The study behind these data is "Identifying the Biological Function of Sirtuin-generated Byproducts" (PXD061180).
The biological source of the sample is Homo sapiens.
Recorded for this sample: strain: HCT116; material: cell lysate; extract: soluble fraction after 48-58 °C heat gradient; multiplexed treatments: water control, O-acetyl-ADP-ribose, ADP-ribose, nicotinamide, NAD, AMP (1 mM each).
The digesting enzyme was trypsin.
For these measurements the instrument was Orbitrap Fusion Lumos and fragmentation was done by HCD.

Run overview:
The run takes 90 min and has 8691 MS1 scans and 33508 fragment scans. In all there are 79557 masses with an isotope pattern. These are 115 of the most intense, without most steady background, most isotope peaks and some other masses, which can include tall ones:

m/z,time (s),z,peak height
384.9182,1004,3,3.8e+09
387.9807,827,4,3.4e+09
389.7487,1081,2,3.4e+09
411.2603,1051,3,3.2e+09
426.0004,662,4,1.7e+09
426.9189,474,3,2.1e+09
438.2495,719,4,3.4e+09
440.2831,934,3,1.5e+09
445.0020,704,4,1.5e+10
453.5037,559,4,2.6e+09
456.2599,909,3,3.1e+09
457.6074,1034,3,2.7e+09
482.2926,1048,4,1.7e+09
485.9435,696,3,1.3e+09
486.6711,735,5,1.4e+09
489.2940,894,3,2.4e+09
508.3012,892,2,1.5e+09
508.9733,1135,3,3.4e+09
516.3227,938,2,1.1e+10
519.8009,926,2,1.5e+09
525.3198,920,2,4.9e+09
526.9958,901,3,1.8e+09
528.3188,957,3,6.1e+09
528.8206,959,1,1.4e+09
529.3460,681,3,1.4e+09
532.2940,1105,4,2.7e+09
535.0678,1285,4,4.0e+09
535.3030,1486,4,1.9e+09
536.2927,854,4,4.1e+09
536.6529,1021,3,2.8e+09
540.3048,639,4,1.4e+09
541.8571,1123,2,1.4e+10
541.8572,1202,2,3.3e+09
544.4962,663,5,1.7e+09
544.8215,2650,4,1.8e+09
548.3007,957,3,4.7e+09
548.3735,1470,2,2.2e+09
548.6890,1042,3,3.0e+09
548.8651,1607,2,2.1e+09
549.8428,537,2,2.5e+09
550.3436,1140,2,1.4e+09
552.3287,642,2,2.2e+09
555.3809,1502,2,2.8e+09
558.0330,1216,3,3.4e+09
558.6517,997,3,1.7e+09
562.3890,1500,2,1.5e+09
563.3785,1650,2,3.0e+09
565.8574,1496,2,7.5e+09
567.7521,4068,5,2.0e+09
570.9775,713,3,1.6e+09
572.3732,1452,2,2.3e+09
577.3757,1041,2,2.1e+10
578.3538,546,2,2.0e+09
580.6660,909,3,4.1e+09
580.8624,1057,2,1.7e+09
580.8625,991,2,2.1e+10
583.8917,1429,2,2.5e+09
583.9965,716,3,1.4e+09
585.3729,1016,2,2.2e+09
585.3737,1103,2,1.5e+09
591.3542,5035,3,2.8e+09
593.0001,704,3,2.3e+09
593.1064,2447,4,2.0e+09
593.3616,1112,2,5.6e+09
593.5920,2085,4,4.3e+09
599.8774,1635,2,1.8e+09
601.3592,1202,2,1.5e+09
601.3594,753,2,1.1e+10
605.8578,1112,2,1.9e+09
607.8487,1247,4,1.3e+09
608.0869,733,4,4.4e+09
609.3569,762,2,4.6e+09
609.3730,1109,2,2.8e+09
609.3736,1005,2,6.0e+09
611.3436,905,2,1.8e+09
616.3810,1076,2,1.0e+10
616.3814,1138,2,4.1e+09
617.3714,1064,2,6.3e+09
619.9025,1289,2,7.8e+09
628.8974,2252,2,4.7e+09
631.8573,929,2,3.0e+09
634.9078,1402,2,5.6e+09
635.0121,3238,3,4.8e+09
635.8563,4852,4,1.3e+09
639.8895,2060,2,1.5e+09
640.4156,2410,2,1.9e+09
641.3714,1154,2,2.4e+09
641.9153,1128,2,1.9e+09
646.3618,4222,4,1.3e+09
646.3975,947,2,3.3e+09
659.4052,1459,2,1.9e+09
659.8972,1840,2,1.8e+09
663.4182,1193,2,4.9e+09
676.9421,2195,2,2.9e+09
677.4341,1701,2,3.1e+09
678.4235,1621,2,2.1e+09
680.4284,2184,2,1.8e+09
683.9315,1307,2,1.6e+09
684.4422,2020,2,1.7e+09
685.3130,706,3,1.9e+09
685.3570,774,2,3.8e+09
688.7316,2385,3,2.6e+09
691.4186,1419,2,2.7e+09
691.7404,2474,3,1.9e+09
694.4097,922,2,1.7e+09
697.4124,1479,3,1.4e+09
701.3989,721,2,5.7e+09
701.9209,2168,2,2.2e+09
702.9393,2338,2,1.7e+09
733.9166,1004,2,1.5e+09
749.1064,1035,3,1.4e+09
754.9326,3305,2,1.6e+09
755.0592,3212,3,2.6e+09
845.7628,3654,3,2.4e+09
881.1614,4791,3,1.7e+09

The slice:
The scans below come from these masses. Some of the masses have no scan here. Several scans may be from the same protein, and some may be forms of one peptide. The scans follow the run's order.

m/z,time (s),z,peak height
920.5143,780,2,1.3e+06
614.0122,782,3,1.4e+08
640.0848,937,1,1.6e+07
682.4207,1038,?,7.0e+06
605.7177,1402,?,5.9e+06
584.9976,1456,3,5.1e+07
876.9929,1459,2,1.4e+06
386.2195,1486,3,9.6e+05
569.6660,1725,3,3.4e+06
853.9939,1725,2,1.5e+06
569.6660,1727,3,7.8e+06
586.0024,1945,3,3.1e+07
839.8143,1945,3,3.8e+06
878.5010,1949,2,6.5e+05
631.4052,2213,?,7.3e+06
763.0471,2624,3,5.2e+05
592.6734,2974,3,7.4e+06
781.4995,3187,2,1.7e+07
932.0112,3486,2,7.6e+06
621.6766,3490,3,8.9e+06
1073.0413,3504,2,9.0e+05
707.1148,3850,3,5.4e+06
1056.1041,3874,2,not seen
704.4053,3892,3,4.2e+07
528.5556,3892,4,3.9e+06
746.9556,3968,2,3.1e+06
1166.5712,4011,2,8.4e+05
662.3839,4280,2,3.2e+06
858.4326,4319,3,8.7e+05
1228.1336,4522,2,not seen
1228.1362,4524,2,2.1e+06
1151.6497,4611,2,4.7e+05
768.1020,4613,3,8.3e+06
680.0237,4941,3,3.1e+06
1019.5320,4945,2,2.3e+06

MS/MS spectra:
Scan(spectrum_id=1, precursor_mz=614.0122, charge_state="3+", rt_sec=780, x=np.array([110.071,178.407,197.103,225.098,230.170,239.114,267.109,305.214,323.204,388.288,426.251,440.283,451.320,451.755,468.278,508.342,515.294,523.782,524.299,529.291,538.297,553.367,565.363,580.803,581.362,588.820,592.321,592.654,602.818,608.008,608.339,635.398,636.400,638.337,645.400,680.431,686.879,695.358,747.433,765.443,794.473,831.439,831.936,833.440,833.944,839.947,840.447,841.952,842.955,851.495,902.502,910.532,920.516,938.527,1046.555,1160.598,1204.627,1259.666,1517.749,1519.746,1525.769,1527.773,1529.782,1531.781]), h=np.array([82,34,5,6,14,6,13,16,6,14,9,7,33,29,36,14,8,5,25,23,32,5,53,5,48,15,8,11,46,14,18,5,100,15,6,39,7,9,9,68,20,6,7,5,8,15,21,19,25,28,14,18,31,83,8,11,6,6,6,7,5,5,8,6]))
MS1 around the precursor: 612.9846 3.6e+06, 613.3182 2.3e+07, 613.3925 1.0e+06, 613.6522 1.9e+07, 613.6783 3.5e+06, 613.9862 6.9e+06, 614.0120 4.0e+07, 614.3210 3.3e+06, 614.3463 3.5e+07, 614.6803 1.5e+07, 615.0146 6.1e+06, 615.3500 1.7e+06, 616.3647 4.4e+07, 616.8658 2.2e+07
Identified fragments: {"110.071": "immonium H", "197.103": "SH-CO internal", "225.098": "SH internal", "239.114": "HE-CO internal", "267.109": "HE internal", "305.214": "whole tag", "440.283": "a1", "451.320": "y1", "451.755": "y5 2+", "468.278": "b1", "523.782": "y7 2+", "529.291": "b7-H2O 2+", "538.297": "b7 2+", "553.367": "a2", "565.363": "y2", "580.803": "y8 2+", "581.362": "b2", "602.818": "b8 2+", "608.008": "p-H2O 3+", "608.339": "p-NH3 3+", "636.400": "y3", "638.337": "b9 2+", "680.431": "b3", "686.879": "y10 2+", "695.358": "b10 2+", "747.433": "y4-H2O", "765.443": "y4", "794.473": "b4", "851.495": "b5", "902.502": "y5", "910.532": "a6", "920.516": "b6-H2O", "938.527": "b6", "1046.555": "y7", "1160.598": "y8", "1204.627": "b8", "1259.666": "y9"}
Leading candidate: [TMTpro]-YIVNGSHEANK[TMTpro] (prob. 0.99)

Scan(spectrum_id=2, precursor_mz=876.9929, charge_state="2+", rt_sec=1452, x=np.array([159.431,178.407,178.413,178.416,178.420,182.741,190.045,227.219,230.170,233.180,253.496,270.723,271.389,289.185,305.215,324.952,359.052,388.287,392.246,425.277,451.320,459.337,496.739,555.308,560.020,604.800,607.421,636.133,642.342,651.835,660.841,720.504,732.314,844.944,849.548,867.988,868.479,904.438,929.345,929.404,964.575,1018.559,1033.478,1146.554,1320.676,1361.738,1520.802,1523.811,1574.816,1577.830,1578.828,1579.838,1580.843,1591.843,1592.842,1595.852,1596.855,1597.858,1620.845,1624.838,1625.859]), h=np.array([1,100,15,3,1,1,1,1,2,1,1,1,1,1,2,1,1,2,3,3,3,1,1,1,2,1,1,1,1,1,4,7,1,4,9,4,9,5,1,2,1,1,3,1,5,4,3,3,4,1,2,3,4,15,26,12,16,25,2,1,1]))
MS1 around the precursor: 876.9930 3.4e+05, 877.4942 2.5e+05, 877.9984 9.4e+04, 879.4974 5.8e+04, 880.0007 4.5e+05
Identified fragments: {"305.215": "whole tag", "392.246": "b1", "425.277": "y4 2+", "451.320": "y1", "555.308": "b2", "607.421": "y2", "642.342": "b3", "651.835": "b8 2+", "720.504": "y3", "849.548": "y4", "867.988": "p-H2O 2+", "868.479": "p-NH3 2+", "904.438": "b5", "964.575": "y5", "1033.478": "b6", "1146.554": "b7", "1361.738": "y8"}
Leading candidate: [TMTpro]-SYSFDEIRK[TMTpro] (prob. 0.99)

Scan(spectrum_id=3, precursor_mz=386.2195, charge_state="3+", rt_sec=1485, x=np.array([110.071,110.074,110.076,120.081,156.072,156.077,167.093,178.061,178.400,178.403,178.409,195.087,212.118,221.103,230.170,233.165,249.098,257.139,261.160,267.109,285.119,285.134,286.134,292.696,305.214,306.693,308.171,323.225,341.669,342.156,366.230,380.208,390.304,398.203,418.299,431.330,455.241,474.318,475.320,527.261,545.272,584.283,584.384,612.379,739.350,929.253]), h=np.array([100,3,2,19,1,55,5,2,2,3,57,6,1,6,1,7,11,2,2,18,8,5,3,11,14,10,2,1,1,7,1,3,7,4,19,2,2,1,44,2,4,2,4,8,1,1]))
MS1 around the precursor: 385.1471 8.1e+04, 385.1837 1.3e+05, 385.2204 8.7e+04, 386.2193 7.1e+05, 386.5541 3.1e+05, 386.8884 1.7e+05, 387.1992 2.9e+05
Identified fragments: {"110.071": "immonium H", "120.081": "immonium F", "156.077": "y1", "167.093": "GH-CO internal", "195.087": "GH internal", "233.165": "FL-CO internal", "257.139": "HF-CO internal", "261.160": "FL internal", "267.109": "y2-H2O", "285.119": "y2", "285.134": "HF internal", "305.214": "whole tag", "306.693": "b3 2+", "341.669": "y5 2+", "342.156": "GHF internal", "390.304": "a1", "398.203": "y3", "418.299": "b1", "455.241": "GHFL internal", "475.320": "b2", "527.261": "y4-H2O", "545.272": "y4", "584.384": "a3", "612.379": "b3", "739.350": "y6"}
Leading candidate: [TMTpro]-LGHFLEH (prob. 0.99)

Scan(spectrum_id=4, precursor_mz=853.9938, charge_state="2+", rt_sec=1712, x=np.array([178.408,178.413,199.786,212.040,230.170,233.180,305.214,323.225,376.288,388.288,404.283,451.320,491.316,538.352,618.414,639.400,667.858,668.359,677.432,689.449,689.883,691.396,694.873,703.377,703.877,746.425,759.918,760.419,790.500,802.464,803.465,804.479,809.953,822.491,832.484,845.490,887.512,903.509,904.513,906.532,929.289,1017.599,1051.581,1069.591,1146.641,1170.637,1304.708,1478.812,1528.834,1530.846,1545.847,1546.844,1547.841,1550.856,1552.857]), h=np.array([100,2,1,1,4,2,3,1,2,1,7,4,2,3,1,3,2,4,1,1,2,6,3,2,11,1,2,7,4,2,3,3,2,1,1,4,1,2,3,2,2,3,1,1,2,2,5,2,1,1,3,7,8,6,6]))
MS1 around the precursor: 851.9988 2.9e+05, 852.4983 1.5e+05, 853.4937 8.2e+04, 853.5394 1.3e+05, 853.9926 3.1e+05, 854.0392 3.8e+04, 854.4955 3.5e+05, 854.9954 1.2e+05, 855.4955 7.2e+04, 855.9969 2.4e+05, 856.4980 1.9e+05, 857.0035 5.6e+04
Identified fragments: {"305.214": "whole tag", "376.288": "a1", "404.283": "b1", "451.320": "y1", "491.316": "b2", "538.352": "y2", "639.400": "y3", "691.396": "b4", "802.464": "y4", "804.479": "b5", "845.490": "p-NH3 2+", "887.512": "b6-H2O", "903.509": "y5"}
Leading candidate: [TMTpro]-VSAEITYTSK[TMTpro] (prob. 0.99)

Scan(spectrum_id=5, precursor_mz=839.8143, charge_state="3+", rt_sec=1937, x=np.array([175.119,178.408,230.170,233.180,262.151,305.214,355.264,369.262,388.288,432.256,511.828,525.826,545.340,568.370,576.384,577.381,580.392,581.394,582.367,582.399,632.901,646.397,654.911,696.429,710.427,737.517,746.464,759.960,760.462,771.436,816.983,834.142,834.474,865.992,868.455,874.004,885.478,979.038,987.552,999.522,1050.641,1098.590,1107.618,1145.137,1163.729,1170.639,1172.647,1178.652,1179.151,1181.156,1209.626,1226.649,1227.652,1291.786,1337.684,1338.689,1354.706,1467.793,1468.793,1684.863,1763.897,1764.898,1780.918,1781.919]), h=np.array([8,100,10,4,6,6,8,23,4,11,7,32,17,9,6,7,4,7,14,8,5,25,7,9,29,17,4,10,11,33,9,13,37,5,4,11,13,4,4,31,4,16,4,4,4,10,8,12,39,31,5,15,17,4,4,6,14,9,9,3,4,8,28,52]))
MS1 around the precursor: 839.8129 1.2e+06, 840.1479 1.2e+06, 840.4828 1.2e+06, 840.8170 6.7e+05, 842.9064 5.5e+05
Identified fragments: {"175.119": "y1", "262.151": "y2", "305.214": "whole tag", "369.262": "b1 2+", "432.256": "y4", "525.826": "b4 2+", "545.340": "y5", "582.367": "b5 2+", "646.397": "b6 2+", "710.427": "b7 2+", "737.517": "b1", "759.960": "b8 2+", "760.462": "b8 2+ M+1", "771.436": "y7", "816.983": "b9 2+", "834.142": "p-NH3 3+", "834.474": "p-NH3 3+ M+1", "868.455": "y8-NH3", "874.004": "b10 2+", "885.478": "y8", "999.522": "y9", "1050.641": "b4", "1098.590": "y10", "1163.729": "b5", "1209.626": "y11-NH3", "1226.649": "y11", "1227.652": "y11 M+1", "1291.786": "b6", "1337.684": "y12-NH3", "1338.689": "y12-NH3 M+1", "1354.706": "y12", "1467.793": "y13", "1468.793": "y13 M+1", "1763.897": "y16-NH3", "1764.898": "y16-NH3 M+1", "1780.918": "y16", "1781.919": "y16 M+1"}
Leading candidate: [TMTpro]-K[TMTpro]PSEIQQVNNPELGLSR (prob. 0.99)

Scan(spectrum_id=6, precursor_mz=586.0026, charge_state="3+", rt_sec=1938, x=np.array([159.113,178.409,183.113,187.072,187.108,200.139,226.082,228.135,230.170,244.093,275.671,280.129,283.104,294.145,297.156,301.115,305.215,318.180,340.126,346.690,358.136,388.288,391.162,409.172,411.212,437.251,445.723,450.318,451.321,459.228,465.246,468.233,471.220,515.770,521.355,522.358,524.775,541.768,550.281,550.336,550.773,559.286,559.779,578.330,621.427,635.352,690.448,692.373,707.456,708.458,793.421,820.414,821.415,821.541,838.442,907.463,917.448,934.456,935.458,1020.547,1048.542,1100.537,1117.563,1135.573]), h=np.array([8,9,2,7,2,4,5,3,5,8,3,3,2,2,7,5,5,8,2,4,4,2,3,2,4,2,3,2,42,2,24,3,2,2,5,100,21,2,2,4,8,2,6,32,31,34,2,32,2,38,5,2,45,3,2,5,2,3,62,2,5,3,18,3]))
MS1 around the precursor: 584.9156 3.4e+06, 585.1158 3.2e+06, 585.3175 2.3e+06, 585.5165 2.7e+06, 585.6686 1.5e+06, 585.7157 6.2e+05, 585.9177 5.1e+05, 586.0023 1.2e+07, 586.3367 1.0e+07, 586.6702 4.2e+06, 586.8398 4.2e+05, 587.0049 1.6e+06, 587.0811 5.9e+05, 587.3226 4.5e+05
Identified fragments: {"159.113": "SV-CO internal", "187.072": "GE internal", "187.108": "SV internal", "200.139": "NL-CO internal", "226.082": "EN-H2O internal", "228.135": "NL internal", "244.093": "EN internal", "283.104": "GEN-H2O internal", "301.115": "GEN internal", "305.215": "whole tag", "358.136": "GGEN internal", "437.251": "a1", "451.321": "y1", "465.246": "b1", "522.358": "y2", "550.336": "a2", "578.330": "b2", "621.427": "y3", "635.352": "b3", "690.448": "y4-H2O", "692.373": "b4", "708.458": "y4", "793.421": "a5", "821.415": "b5", "821.541": "y5", "907.463": "a6", "917.448": "b6-H2O", "935.458": "b6", "1020.547": "a7", "1048.542": "b7", "1117.563": "b8-H2O", "1135.573": "b8"}
Leading candidate: [TMTpro]-C[Carbamidomethyl]IGGENLSVAK[TMTpro] (prob. 0.99)

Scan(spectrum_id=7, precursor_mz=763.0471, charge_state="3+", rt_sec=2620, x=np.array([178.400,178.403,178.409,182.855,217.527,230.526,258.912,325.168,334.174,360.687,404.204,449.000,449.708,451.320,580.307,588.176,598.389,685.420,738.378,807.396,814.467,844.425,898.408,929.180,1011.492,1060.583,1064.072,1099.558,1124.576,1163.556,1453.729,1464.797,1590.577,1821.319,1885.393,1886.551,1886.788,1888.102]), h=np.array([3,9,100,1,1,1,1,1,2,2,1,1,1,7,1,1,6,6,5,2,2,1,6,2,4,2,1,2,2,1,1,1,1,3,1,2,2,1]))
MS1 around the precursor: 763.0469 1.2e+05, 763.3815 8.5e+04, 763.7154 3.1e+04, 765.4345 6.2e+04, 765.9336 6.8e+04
Identified fragments: {"451.320": "y1", "580.307": "b2", "598.389": "y2", "685.420": "y3", "738.378": "b4", "814.467": "y4", "898.408": "b5", "1011.492": "b6", "1060.583": "b7-CH4SO", "1099.558": "y7-CH4SO", "1124.576": "b7", "1163.556": "y7"}
Leading candidate: [TMTpro]-M[Oxidation]QSAC[Carbamidomethyl]LLSDM[Oxidation]ESFK[TMTpro] (prob. 0.99)

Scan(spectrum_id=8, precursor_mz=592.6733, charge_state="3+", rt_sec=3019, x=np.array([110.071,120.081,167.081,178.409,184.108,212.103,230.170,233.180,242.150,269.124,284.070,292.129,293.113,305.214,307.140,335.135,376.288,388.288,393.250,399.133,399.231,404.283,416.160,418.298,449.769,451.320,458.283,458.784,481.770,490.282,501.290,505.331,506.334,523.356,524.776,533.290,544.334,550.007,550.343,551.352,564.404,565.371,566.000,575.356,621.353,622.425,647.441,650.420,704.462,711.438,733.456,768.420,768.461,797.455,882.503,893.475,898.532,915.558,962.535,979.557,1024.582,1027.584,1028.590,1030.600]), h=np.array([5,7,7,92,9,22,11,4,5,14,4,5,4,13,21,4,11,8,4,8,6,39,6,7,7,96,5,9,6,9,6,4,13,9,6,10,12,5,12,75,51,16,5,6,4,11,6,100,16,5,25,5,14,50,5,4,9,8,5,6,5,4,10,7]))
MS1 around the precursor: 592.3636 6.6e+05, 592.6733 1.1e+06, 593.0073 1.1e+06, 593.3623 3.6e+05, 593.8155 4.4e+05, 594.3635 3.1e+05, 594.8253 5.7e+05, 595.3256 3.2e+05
Identified fragments: {"120.081": "immonium F", "184.108": "PN-CO internal", "212.103": "PN internal", "269.124": "PNG internal", "305.214": "whole tag", "376.288": "a1", "404.283": "b1", "416.160": "M[Oxidation]PNG internal", "451.320": "y1", "458.283": "y6-CH4SO 2+", "481.770": "y6-NH3 2+", "490.282": "y6 2+", "523.356": "a2", "551.352": "b2", "564.404": "y2", "622.425": "a3", "647.441": "y3-CH4SO", "650.420": "b3", "704.462": "y4-CH4SO", "711.438": "y3", "733.456": "b4-CH4SO", "768.461": "y4", "797.455": "b4", "882.503": "y5", "915.558": "y6-CH4SO", "962.535": "y6-NH3", "979.557": "y6"}
Leading candidate: [TMTpro]-VFVM[Oxidation]PNGM[Oxidation]LK[TMTpro] (prob. 0.99)

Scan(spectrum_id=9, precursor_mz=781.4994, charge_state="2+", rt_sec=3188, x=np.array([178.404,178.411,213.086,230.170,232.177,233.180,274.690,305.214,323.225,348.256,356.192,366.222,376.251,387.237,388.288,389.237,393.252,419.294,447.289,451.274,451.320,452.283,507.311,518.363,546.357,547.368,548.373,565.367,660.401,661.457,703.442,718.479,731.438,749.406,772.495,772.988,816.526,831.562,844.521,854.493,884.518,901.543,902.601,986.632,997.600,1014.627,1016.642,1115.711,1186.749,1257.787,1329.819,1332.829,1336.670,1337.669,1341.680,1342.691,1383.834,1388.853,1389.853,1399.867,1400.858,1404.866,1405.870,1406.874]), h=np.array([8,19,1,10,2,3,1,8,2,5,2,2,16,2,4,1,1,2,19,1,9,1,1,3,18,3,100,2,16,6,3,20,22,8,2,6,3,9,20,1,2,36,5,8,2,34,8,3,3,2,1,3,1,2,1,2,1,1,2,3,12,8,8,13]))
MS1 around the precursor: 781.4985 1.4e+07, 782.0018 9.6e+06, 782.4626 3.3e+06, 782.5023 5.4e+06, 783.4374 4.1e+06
Identified fragments: {"305.214": "whole tag", "348.256": "a1", "356.192": "AVNA internal", "376.251": "b1", "419.294": "a2", "447.289": "b2", "451.320": "y1", "518.363": "a3", "546.357": "b3", "548.373": "y2", "660.401": "b4", "661.457": "y3", "703.442": "a5", "718.479": "y4", "731.438": "b5", "772.495": "p-H2O 2+", "772.988": "p-NH3 2+", "816.526": "a6", "831.562": "y5", "844.521": "b6", "884.518": "b7-NH3", "901.543": "b7", "902.601": "y6", "986.632": "a8", "997.600": "b8-NH3", "1014.627": "b8", "1016.642": "y7", "1115.711": "y8", "1186.749": "y9"}
Leading candidate: [TMTpro]-AAVNALGLPK[TMTpro] (prob. 0.99)

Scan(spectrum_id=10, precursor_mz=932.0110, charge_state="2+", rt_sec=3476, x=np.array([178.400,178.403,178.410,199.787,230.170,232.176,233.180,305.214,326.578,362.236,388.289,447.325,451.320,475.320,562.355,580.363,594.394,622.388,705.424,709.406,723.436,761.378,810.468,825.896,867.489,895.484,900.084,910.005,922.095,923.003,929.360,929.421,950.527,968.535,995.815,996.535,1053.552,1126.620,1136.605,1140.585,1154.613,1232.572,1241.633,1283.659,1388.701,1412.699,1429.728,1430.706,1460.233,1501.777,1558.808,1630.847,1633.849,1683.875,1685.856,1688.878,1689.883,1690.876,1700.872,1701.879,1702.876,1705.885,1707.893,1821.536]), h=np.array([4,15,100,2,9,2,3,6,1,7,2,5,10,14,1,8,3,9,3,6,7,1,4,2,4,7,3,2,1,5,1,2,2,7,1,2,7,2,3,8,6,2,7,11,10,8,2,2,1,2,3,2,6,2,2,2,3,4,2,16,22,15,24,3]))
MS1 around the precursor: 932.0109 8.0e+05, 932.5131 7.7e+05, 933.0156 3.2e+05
Identified fragments: {"305.214": "whole tag", "362.236": "b1", "447.325": "a2", "451.320": "y1", "475.320": "b2", "562.355": "y2-H2O", "580.363": "y2", "594.394": "a3", "622.388": "b3", "705.424": "b4-H2O", "709.406": "y3", "723.436": "b4", "810.468": "b5", "867.489": "b6", "895.484": "y4", "923.003": "p-H2O 2+", "950.527": "b7-H2O", "968.535": "b7", "996.535": "y5", "1053.552": "y6", "1126.620": "a8", "1136.605": "b8-H2O", "1140.585": "y7", "1154.613": "b8", "1241.633": "y8", "1283.659": "b9", "1388.701": "y9", "1412.699": "b10", "1501.777": "y10"}
Leading candidate: [TMTpro]-GIFTSGTWEEK[TMTpro] (prob. 0.99)

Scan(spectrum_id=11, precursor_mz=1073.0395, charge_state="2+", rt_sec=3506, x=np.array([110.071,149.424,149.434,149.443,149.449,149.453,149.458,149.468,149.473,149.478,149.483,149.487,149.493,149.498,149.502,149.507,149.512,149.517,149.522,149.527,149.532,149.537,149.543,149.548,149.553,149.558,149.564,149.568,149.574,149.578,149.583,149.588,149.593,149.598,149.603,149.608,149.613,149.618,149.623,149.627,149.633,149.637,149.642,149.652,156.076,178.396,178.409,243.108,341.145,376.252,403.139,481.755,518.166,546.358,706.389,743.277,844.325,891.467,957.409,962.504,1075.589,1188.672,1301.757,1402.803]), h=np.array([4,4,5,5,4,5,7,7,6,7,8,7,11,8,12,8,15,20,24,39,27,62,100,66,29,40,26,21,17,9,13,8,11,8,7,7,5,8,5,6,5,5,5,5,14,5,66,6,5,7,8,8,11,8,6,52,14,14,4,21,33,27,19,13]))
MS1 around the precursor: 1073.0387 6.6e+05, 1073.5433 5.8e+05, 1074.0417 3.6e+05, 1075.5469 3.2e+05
Identified fragments: {"110.071": "immonium H", "156.076": "y1", "243.108": "y2", "341.145": "PQD internal", "376.252": "b1", "403.139": "y3", "518.166": "y4", "546.358": "b3", "706.389": "b4", "743.277": "y6", "844.325": "y7", "891.467": "b6", "957.409": "y8", "962.504": "b7", "1075.589": "b8", "1188.672": "b9", "1301.757": "b10", "1402.803": "b11"}
Leading candidate: [TMTpro]-AGLC[Carbamidomethyl]GQALLLTPQDC[Carbamidomethyl]SH (prob. 0.99)

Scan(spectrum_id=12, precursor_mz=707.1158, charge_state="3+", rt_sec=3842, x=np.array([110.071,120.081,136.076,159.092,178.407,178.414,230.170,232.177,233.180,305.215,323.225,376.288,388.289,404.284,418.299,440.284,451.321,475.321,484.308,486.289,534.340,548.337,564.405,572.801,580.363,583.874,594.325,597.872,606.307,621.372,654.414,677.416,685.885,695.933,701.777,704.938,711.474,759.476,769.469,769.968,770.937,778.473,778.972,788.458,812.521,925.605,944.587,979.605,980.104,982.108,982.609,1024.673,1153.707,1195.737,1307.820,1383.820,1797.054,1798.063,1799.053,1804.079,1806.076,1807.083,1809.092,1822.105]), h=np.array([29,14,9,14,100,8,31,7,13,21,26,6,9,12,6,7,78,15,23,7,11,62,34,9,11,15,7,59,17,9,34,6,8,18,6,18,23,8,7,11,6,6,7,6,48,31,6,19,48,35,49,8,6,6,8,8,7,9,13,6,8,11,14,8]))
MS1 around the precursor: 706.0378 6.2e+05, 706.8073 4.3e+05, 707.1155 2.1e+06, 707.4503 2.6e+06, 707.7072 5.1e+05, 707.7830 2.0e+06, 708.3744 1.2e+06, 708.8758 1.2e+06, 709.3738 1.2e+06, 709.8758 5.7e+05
Identified fragments: {"120.081": "immonium F", "305.215": "whole tag", "451.321": "y1", "484.308": "b3 2+", "548.337": "b4 2+", "564.405": "y2", "597.872": "b5 2+", "654.414": "b6 2+", "695.933": "b7-H2O 2+", "704.938": "b7 2+", "711.474": "y3", "769.469": "b8-H2O 2+", "769.968": "b8-H2O 2+ M+1", "778.473": "b8 2+", "778.972": "b8 2+ M+1", "812.521": "y4", "925.605": "y5", "1024.673": "y6", "1307.820": "b6"}
Leading candidate: [TMTpro]-K[TMTpro]TEQVITFLK[TMTpro] (prob. 0.99)

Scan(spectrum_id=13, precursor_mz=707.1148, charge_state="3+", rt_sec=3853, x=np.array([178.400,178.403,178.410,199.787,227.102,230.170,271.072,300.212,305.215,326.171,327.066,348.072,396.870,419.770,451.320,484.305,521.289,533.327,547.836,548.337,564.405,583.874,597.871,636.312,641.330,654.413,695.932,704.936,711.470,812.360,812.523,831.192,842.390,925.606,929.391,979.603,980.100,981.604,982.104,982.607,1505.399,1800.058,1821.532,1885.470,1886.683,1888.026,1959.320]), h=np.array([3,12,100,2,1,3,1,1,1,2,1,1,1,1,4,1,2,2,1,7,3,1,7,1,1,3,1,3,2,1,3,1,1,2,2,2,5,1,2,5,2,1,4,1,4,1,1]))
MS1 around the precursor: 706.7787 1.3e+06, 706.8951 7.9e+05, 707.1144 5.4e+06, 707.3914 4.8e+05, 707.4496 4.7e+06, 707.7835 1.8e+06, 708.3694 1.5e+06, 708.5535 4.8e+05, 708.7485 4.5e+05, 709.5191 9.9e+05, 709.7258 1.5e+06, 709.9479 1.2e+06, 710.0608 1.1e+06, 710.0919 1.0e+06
Same precursor as scan 12 and at about the same time. Recurring here: that scan's b5 2+, b6 2+, b7 2+, y1, y2, y3, y4 and y5.
Identified fragments: {"305.215": "whole tag", "451.320": "y1", "484.305": "b3 2+", "548.337": "b4 2+", "564.405": "y2", "597.871": "b5 2+", "654.413": "b6 2+", "695.932": "b7-H2O 2+", "704.936": "b7 2+", "711.470": "y3", "812.523": "y4", "925.606": "y5"}
Leading candidate: [TMTpro]-K[TMTpro]TEQVITFLK[TMTpro] (prob. 0.99)

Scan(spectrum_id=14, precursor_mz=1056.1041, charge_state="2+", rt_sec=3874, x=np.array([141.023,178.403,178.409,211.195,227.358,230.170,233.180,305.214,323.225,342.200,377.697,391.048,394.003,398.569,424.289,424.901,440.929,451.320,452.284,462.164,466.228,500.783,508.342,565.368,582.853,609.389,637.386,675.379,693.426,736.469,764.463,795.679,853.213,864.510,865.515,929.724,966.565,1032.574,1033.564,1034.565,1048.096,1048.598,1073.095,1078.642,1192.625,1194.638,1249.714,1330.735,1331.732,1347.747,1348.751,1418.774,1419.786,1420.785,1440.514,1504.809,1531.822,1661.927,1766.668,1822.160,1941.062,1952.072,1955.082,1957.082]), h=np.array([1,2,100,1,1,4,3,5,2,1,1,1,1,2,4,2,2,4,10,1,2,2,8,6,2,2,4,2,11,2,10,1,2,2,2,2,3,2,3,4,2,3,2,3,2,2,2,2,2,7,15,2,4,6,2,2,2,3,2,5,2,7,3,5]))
Identified fragments: {"305.214": "whole tag", "424.289": "a1", "451.320": "y1", "452.284": "b1", "508.342": "y2", "565.368": "b2", "637.386": "y3", "693.426": "b3", "736.469": "a4", "764.463": "b4", "864.510": "y5", "865.515": "y5 M+1", "1033.564": "b7", "1078.642": "y7", "1347.747": "y10", "1418.774": "y11"}
Leading candidate: [TMTpro]-FLQAPGDLTVQEGK[TMTpro] (prob. 0.99)

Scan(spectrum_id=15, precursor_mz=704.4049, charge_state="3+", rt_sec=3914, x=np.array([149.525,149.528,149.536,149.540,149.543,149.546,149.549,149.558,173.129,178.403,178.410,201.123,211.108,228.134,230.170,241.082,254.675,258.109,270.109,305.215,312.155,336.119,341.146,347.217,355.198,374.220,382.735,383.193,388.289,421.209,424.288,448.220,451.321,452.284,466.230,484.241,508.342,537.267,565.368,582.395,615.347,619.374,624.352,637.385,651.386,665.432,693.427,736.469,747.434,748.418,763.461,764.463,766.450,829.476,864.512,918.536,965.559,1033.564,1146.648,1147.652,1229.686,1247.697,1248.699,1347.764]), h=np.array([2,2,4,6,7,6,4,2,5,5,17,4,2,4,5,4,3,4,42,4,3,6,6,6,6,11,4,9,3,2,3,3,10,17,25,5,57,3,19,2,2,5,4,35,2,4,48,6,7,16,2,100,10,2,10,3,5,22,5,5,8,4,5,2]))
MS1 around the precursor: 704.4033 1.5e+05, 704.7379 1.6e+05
The same neutral mass as scan 14, in a different charge state. Recurring here: scan 14's b2, b3, b4, b7, y1, y2, y3 and y5.
Identified fragments: {"173.129": "TV-CO internal", "201.123": "TV internal", "228.134": "VQ internal", "254.675": "y2 2+", "258.109": "QE internal", "270.109": "PGD internal", "305.215": "whole tag", "341.146": "APGD internal", "374.220": "y4-H2O 2+", "383.193": "PGDL internal", "424.288": "a1", "451.321": "y1", "452.284": "b1", "484.241": "PGDLT internal", "508.342": "y2", "565.368": "b2", "619.374": "y3-H2O", "637.385": "y3", "665.432": "a3", "693.427": "b3", "736.469": "a4", "747.434": "b4-NH3", "748.418": "y4-NH3", "764.463": "b4", "864.512": "y5", "918.536": "b6", "965.559": "y6", "1033.564": "b7", "1146.648": "b8", "1147.652": "b8 M+1", "1229.686": "b9-H2O", "1247.697": "b9", "1248.699": "b9 M+1"}
Leading candidate: [TMTpro]-FLQAPGDLTVQEGK[TMTpro] (prob. 0.99)

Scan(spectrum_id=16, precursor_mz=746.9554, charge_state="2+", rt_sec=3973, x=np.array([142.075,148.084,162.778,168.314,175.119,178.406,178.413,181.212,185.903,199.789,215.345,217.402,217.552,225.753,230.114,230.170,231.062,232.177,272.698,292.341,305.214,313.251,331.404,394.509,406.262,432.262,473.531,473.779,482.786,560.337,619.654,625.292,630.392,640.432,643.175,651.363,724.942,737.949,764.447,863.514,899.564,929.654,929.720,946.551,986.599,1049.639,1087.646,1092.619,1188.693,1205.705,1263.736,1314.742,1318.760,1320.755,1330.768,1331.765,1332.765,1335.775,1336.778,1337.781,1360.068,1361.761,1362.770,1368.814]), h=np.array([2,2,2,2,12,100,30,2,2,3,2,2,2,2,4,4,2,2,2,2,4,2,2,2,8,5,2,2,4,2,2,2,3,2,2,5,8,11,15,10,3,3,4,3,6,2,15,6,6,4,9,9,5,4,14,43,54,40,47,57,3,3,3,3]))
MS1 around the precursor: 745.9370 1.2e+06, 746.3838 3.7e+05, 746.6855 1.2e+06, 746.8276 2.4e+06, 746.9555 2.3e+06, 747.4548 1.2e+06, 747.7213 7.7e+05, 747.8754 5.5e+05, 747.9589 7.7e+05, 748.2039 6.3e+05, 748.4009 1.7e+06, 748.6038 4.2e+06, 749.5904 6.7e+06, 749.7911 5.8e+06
Identified fragments: {"175.119": "y1", "305.214": "whole tag", "406.262": "b1", "630.392": "y5", "651.363": "b4", "737.949": "p-H2O 2+", "764.447": "b5", "863.514": "b6", "899.564": "y8", "946.551": "b7-H2O", "986.599": "y9", "1087.646": "y10", "1092.619": "b8", "1205.705": "b9"}
Leading candidate: [TMTpro]-TTSGLVTQLLR (prob. 0.99)

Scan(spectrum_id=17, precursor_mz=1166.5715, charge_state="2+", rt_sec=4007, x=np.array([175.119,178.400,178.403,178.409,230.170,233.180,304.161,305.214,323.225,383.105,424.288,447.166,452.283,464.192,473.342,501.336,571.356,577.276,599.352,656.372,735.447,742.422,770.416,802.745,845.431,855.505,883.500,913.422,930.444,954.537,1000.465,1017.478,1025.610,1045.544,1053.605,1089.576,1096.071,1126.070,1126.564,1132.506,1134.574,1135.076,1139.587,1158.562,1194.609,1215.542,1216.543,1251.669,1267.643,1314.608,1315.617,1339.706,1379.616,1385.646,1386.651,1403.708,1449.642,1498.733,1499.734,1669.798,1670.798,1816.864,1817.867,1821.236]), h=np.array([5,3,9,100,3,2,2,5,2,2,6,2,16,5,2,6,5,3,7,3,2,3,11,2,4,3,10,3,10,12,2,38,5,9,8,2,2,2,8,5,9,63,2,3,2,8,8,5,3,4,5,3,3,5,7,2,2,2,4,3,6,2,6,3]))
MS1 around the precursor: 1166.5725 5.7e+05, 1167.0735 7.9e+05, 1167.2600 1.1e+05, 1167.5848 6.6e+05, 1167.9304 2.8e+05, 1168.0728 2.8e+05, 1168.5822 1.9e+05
Identified fragments: {"175.119": "y1", "304.161": "y2", "305.214": "whole tag", "424.288": "a1", "447.166": "y3-NH3", "452.283": "b1", "464.192": "y3", "571.356": "a2", "577.276": "y4", "599.352": "b2", "656.372": "b3", "742.422": "a4", "770.416": "b4", "855.505": "a5", "883.500": "b5", "913.422": "y7-NH3", "930.444": "y7", "954.537": "b6", "1017.478": "y8", "1025.610": "a7", "1053.605": "b7", "1132.506": "y9", "1134.574": "p-CH4SO 2+", "1215.542": "y10-CH4SO", "1216.543": "y10-CH4SO M+1", "1251.669": "b9-CH4SO", "1314.608": "y11-CH4SO", "1315.617": "y11-CH4SO M+1", "1385.646": "y12-CH4SO", "1386.651": "y12-CH4SO M+1", "1449.642": "y12", "1498.733": "y13-CH4SO", "1669.798": "y15-CH4SO", "1670.798": "y15-CH4SO M+1", "1816.864": "y16-CH4SO"}
Leading candidate: [TMTpro]-FFGNLAVM[Oxidation]DSPQQIC[Carbamidomethyl]ER (prob. 0.99)

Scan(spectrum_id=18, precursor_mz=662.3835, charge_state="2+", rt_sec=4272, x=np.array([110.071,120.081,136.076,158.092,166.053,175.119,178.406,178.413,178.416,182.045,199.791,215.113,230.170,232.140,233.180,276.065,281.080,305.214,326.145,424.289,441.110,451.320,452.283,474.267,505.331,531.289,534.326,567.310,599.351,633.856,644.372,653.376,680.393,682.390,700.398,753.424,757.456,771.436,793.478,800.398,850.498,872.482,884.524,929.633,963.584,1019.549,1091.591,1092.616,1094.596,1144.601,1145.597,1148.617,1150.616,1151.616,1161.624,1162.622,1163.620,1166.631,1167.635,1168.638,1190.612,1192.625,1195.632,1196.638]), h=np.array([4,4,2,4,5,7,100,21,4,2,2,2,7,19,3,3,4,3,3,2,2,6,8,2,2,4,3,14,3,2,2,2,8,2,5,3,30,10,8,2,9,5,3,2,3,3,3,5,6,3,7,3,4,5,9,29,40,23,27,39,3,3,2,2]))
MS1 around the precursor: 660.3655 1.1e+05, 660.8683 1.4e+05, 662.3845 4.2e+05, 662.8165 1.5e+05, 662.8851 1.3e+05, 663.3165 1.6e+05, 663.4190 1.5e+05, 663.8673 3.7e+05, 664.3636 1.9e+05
Identified fragments: {"120.081": "immonium F", "158.092": "y1-NH3", "175.119": "y1", "215.113": "y2-NH3", "232.140": "y2", "305.214": "whole tag", "424.289": "a1", "452.283": "b1", "474.267": "y4", "531.289": "y5", "567.310": "b2", "644.372": "y6", "653.376": "p-H2O 2+", "680.393": "b3", "757.456": "y7", "793.478": "b4", "850.498": "b5", "872.482": "y8", "963.584": "b6", "1092.616": "b7"}
Leading candidate: [TMTpro]-FDLIGLEGR (prob. 0.99)

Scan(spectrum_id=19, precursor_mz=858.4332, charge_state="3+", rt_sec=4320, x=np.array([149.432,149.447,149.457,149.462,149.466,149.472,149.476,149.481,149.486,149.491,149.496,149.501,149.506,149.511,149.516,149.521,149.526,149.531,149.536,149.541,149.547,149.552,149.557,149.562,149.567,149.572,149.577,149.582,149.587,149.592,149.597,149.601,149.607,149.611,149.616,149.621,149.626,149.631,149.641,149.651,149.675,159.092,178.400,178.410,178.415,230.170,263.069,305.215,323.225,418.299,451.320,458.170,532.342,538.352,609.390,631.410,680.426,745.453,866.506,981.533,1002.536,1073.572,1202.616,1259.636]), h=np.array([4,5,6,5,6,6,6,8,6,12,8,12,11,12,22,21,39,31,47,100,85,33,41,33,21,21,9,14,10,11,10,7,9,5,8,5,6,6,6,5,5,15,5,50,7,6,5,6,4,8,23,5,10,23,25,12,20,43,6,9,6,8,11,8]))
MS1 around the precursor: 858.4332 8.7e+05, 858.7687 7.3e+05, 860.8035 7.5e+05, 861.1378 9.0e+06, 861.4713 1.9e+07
Identified fragments: {"159.092": "immonium W", "305.215": "whole tag", "418.299": "b1", "451.320": "y1", "458.170": "PC[Carbamidomethyl]AE internal", "532.342": "b2", "538.352": "y2", "609.390": "y3", "631.410": "b3", "680.426": "y4", "745.453": "b4", "866.506": "y5", "981.533": "y6", "1002.536": "b6", "1073.572": "b7", "1202.616": "b8", "1259.636": "b9"}
Leading candidate: [TMTpro]-INVNPC[Carbamidomethyl]AEGWM[Oxidation]DWAASK[TMTpro] (prob. 0.85); or [TMTpro]-INVNPC[Carbamidomethyl]AEGW[Oxidation]MDWAASK[TMTpro] (prob. 0.10)

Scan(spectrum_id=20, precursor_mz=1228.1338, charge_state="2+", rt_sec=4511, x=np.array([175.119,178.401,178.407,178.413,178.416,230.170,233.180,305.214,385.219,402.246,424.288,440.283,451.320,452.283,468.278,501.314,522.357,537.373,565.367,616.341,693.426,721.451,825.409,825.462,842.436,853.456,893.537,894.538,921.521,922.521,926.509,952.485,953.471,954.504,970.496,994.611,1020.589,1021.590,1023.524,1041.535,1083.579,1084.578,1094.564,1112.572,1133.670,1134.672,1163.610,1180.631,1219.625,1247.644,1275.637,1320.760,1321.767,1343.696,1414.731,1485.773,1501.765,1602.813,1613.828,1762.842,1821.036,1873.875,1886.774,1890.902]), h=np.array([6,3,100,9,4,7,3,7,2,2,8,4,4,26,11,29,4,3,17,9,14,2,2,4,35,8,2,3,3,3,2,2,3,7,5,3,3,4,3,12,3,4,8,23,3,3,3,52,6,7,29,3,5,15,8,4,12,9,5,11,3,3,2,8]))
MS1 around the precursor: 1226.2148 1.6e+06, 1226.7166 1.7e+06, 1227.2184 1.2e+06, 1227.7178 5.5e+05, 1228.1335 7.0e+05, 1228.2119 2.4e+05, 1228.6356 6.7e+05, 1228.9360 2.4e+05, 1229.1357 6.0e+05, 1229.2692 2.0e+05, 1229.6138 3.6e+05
Identified fragments: {"175.119": "y1", "305.214": "whole tag", "385.219": "y3-NH3", "402.246": "y3", "424.288": "a1", "452.283": "b1", "501.314": "y4", "537.373": "a2", "565.367": "b2", "616.341": "y5", "693.426": "b3", "825.409": "y7-NH3", "825.462": "a4", "842.436": "y7", "853.456": "b4", "926.509": "a5", "952.485": "y8-H2O", "953.471": "y8-NH3", "954.504": "b5", "970.496": "y8", "1023.524": "b6-H2O", "1041.535": "b6", "1083.579": "y9", "1084.578": "a7", "1094.564": "b7-H2O", "1112.572": "b7", "1163.610": "y10-NH3", "1180.631": "y10", "1219.625": "p-NH3 2+", "1247.644": "a8", "1275.637": "b8", "1343.696": "y11", "1414.731": "y12", "1485.773": "b10", "1501.765": "y13", "1602.813": "y14", "1613.828": "b11", "1762.842": "y15", "1873.875": "y16-NH3", "1890.902": "y16"}
Leading candidate: [TMTpro]-FLQC[Carbamidomethyl]TSAYPLQPEDVNLR (prob. 0.99)

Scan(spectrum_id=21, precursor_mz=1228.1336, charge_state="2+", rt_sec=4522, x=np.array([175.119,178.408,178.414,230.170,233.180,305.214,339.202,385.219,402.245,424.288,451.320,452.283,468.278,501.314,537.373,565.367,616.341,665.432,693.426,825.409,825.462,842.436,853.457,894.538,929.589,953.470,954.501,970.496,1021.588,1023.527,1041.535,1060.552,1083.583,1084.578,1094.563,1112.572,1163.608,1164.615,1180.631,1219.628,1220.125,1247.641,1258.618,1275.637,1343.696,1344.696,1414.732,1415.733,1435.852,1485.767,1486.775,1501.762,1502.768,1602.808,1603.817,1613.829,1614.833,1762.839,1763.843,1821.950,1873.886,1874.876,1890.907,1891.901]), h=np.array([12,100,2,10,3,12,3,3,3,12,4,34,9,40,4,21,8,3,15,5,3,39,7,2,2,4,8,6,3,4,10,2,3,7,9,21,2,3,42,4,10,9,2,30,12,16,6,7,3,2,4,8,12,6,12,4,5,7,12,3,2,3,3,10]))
The same precursor as scan 20 and at about the same time. Shared peaks include that scan's y9, y10, y11, y12, y13, y14, y15 and y16.
Identified fragments: {"175.119": "y1", "305.214": "whole tag", "339.202": "PLQ internal", "385.219": "y3-NH3", "402.245": "y3", "424.288": "a1", "452.283": "b1", "501.314": "y4", "537.373": "a2", "565.367": "b2", "616.341": "y5", "665.432": "a3", "693.426": "b3", "825.409": "y7-NH3", "825.462": "a4", "842.436": "y7", "853.457": "b4", "953.470": "y8-NH3", "954.501": "b5", "970.496": "y8", "1023.527": "b6-H2O", "1041.535": "b6", "1083.583": "y9", "1084.578": "a7", "1094.563": "b7-H2O", "1112.572": "b7", "1163.608": "y10-NH3", "1180.631": "y10", "1219.628": "p-NH3 2+", "1220.125": "p-NH3 2+ M+1", "1247.641": "a8", "1258.618": "b8-NH3", "1275.637": "b8", "1343.696": "y11", "1344.696": "y11 M+1", "1414.732": "y12", "1415.733": "y12 M+1", "1485.767": "b10", "1501.762": "y13", "1502.768": "y13 M+1", "1602.808": "y14", "1613.829": "b11", "1614.833": "b11 M+1", "1762.839": "y15", "1763.843": "y15 M+1", "1873.886": "y16-NH3", "1874.876": "y16-NH3 M+1", "1890.907": "y16"}
Leading candidate: [TMTpro]-FLQC[Carbamidomethyl]TSAYPLQPEDVNLR (prob. 0.99)

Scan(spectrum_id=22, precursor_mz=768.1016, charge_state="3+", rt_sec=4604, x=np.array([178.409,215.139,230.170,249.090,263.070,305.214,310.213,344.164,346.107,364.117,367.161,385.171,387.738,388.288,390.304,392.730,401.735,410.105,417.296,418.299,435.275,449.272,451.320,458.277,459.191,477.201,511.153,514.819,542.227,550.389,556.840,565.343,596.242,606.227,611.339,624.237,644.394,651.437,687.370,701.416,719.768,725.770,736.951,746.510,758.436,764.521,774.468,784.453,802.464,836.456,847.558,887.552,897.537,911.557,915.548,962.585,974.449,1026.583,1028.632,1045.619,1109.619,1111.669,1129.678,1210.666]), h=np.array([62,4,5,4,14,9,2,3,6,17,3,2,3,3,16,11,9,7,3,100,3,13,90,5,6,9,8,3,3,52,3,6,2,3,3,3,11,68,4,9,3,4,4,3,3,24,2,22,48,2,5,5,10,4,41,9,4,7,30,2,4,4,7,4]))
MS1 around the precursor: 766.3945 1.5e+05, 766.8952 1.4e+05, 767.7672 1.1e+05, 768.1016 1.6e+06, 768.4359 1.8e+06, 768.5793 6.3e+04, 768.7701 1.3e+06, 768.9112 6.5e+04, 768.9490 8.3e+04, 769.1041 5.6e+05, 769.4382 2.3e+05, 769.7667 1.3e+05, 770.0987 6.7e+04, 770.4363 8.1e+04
Identified fragments: {"215.139": "TI internal", "249.090": "TM[Oxidation] internal", "263.070": "M[Oxidation]D internal", "305.214": "whole tag", "346.107": "TM[Oxidation]D-H2O internal", "364.117": "TM[Oxidation]D internal", "385.171": "PEGT internal", "390.304": "a1", "410.105": "M[Oxidation]DM[Oxidation] internal", "418.299": "b1", "451.320": "y1", "477.201": "LTM[Oxidation]D internal", "511.153": "TM[Oxidation]DM[Oxidation] internal", "550.389": "y2", "611.339": "PEGTIL internal", "644.394": "b3", "651.437": "y3", "701.416": "b4", "746.510": "y4-H2O", "764.521": "y4", "774.468": "a5", "784.453": "b5-H2O", "802.464": "b5", "847.558": "y5-CH4SO", "887.552": "a6", "897.537": "b6-H2O", "911.557": "y5", "915.548": "b6", "962.585": "y6-CH4SO", "1026.583": "y6", "1028.632": "b7", "1109.619": "y7-CH4SO", "1111.669": "b8-H2O", "1129.678": "b8", "1210.666": "y8-CH4SO"}
Leading candidate: [TMTpro]-IPEGTILTM[Oxidation]DM[Oxidation]LTVK[TMTpro] (prob. 0.99)

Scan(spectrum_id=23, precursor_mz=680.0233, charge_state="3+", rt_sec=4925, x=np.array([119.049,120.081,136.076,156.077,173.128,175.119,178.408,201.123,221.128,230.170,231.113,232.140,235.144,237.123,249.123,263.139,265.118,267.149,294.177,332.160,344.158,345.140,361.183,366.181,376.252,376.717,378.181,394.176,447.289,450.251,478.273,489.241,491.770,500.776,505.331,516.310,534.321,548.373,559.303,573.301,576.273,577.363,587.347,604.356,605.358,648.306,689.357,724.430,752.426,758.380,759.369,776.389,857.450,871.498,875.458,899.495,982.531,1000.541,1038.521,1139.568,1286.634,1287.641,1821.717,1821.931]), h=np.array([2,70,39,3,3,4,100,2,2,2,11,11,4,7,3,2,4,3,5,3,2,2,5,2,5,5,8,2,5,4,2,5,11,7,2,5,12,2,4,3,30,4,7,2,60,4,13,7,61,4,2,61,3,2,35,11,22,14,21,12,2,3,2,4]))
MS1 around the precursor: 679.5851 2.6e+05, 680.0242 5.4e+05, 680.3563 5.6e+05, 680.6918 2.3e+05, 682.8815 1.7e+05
Identified fragments: {"120.081": "immonium F", "136.076": "immonium Y", "173.128": "SL-CO internal", "175.119": "y1", "201.123": "SL internal", "221.128": "FT-CO internal", "231.113": "FT-H2O internal", "232.140": "y2", "235.144": "YV-CO internal", "237.123": "TY-CO internal", "249.123": "FT internal", "263.139": "YV internal", "265.118": "TY internal", "344.158": "y3-NH3", "345.140": "SQE internal", "361.183": "y3", "366.181": "AFF internal", "376.252": "b1", "447.289": "b2", "489.241": "y4", "516.310": "b3-H2O", "534.321": "b3", "576.273": "y5", "577.363": "a4", "587.347": "b4-H2O", "605.358": "b4", "689.357": "y6", "724.430": "a5", "752.426": "b5", "758.380": "y7-H2O", "759.369": "y7-NH3", "776.389": "y7", "857.450": "y8-H2O", "871.498": "a6", "875.458": "y8", "899.495": "b6", "982.531": "b7-H2O", "1000.541": "b7", "1038.521": "y9", "1139.568": "y10", "1286.634": "y11", "1287.641": "y11 M+1"}
Leading candidate: [TMTpro]-AASAFFTYVSLSQEGR (prob. 0.99)

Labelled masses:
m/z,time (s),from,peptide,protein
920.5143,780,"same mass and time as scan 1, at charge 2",[TMTpro]-YIVNGSHEANK[TMTpro],EIF5
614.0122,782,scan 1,[TMTpro]-YIVNGSHEANK[TMTpro],EIF5
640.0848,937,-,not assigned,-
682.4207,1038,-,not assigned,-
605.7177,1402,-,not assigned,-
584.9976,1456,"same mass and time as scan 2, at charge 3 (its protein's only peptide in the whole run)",[TMTpro]-SYSFDEIRK[TMTpro],NAMPT (rests on one peptide)
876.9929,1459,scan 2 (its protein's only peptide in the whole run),[TMTpro]-SYSFDEIRK[TMTpro],NAMPT (rests on one peptide)
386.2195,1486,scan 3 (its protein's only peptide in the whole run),[TMTpro]-LGHFLEH,D2HGDH (rests on one peptide)
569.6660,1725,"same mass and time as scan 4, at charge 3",[TMTpro]-VSAEITYTSK[TMTpro],ACOT7 (or a close relative)
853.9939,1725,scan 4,[TMTpro]-VSAEITYTSK[TMTpro],ACOT7 (or a close relative)
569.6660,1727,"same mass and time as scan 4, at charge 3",[TMTpro]-VSAEITYTSK[TMTpro],ACOT7 (or a close relative)
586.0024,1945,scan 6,[TMTpro]-C[Carbamidomethyl]IGGENLSVAK[TMTpro],PSMD5
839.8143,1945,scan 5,[TMTpro]-K[TMTpro]PSEIQQVNNPELGLSR,PALLD
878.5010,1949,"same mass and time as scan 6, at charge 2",[TMTpro]-C[Carbamidomethyl]IGGENLSVAK[TMTpro],PSMD5
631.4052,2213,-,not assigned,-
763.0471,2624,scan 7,[TMTpro]-M[Oxidation]QSAC[Carbamidomethyl]LLSDM[Oxidation]ESFK[TMTpro],RAB3GAP1
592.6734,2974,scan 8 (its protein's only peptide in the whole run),[TMTpro]-VFVM[Oxidation]PNGM[Oxidation]LK[TMTpro],PSME3 (rests on one peptide)
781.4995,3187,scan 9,[TMTpro]-AAVNALGLPK[TMTpro],PALLD
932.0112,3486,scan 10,[TMTpro]-GIFTSGTWEEK[TMTpro],RAB3GAP1
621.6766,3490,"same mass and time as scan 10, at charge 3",[TMTpro]-GIFTSGTWEEK[TMTpro],RAB3GAP1
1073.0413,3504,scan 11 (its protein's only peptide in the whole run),[TMTpro]-AGLC[Carbamidomethyl]GQALLLTPQDC[Carbamidomethyl]SH,ACTMAP (rests on one peptide)
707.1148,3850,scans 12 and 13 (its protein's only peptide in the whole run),[TMTpro]-K[TMTpro]TEQVITFLK[TMTpro],PPP6R2 (rests on one peptide)
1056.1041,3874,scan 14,[TMTpro]-FLQAPGDLTVQEGK[TMTpro],PALLD
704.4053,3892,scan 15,[TMTpro]-FLQAPGDLTVQEGK[TMTpro],PALLD
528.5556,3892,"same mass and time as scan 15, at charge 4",[TMTpro]-FLQAPGDLTVQEGK[TMTpro],PALLD
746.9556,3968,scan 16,[TMTpro]-TTSGLVTQLLR,PSMD5
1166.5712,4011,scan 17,[TMTpro]-FFGNLAVM[Oxidation]DSPQQIC[Carbamidomethyl]ER,PSMD5
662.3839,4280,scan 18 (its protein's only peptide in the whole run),[TMTpro]-FDLIGLEGR,SRCAP (rests on one peptide)
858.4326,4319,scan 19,[TMTpro]-INVNPC[Carbamidomethyl]AEGWM[Oxidation]DWAASK[TMTpro] (site uncertain),NDRG1
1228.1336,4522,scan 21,[TMTpro]-FLQC[Carbamidomethyl]TSAYPLQPEDVNLR,NANS
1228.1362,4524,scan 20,[TMTpro]-FLQC[Carbamidomethyl]TSAYPLQPEDVNLR,NANS
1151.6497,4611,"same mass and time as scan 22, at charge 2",[TMTpro]-IPEGTILTM[Oxidation]DM[Oxidation]LTVK[TMTpro],NANS
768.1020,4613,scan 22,[TMTpro]-IPEGTILTM[Oxidation]DM[Oxidation]LTVK[TMTpro],NANS
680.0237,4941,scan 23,[TMTpro]-AASAFFTYVSLSQEGR,ACOT7
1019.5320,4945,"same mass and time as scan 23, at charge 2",[TMTpro]-AASAFFTYVSLSQEGR,ACOT7

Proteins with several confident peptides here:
- Scans 4 and 23: 2 peptides of Cytosolic acyl coenzyme A thioester hydrolase (ACOT7, O00154). These scans cover residues 124-133 and 325-340 of its 380 residues. 1 of the peptides could also come from a close relative.
- Scans 5, 9, 14 and 15: 3 peptides of Palladin (PALLD, Q8WX93). These scans cover residues 580-596, 865-874 and 1137-1150 of its 1383 residues.
- Scans 6, 16 and 17: 3 peptides of 26S proteasome non-ATPase regulatory subunit 5 (PSMD5, Q16401). These scans cover residues 133-143, 204-214 and 276-292 of its 504 residues.
- Scans 7 and 10: 2 peptides of Rab3 GTPase-activating protein catalytic subunit (RAB3GAP1, Q15042). These scans cover residues 51-61 and 674-687 of its 981 residues.
- Scans 20, 21 and 22: 2 peptides of N-acetylneuraminate-9-phosphate synthase (NANS, Q9NR45). These scans cover residues 181-198 and 301-315 of its 359 residues.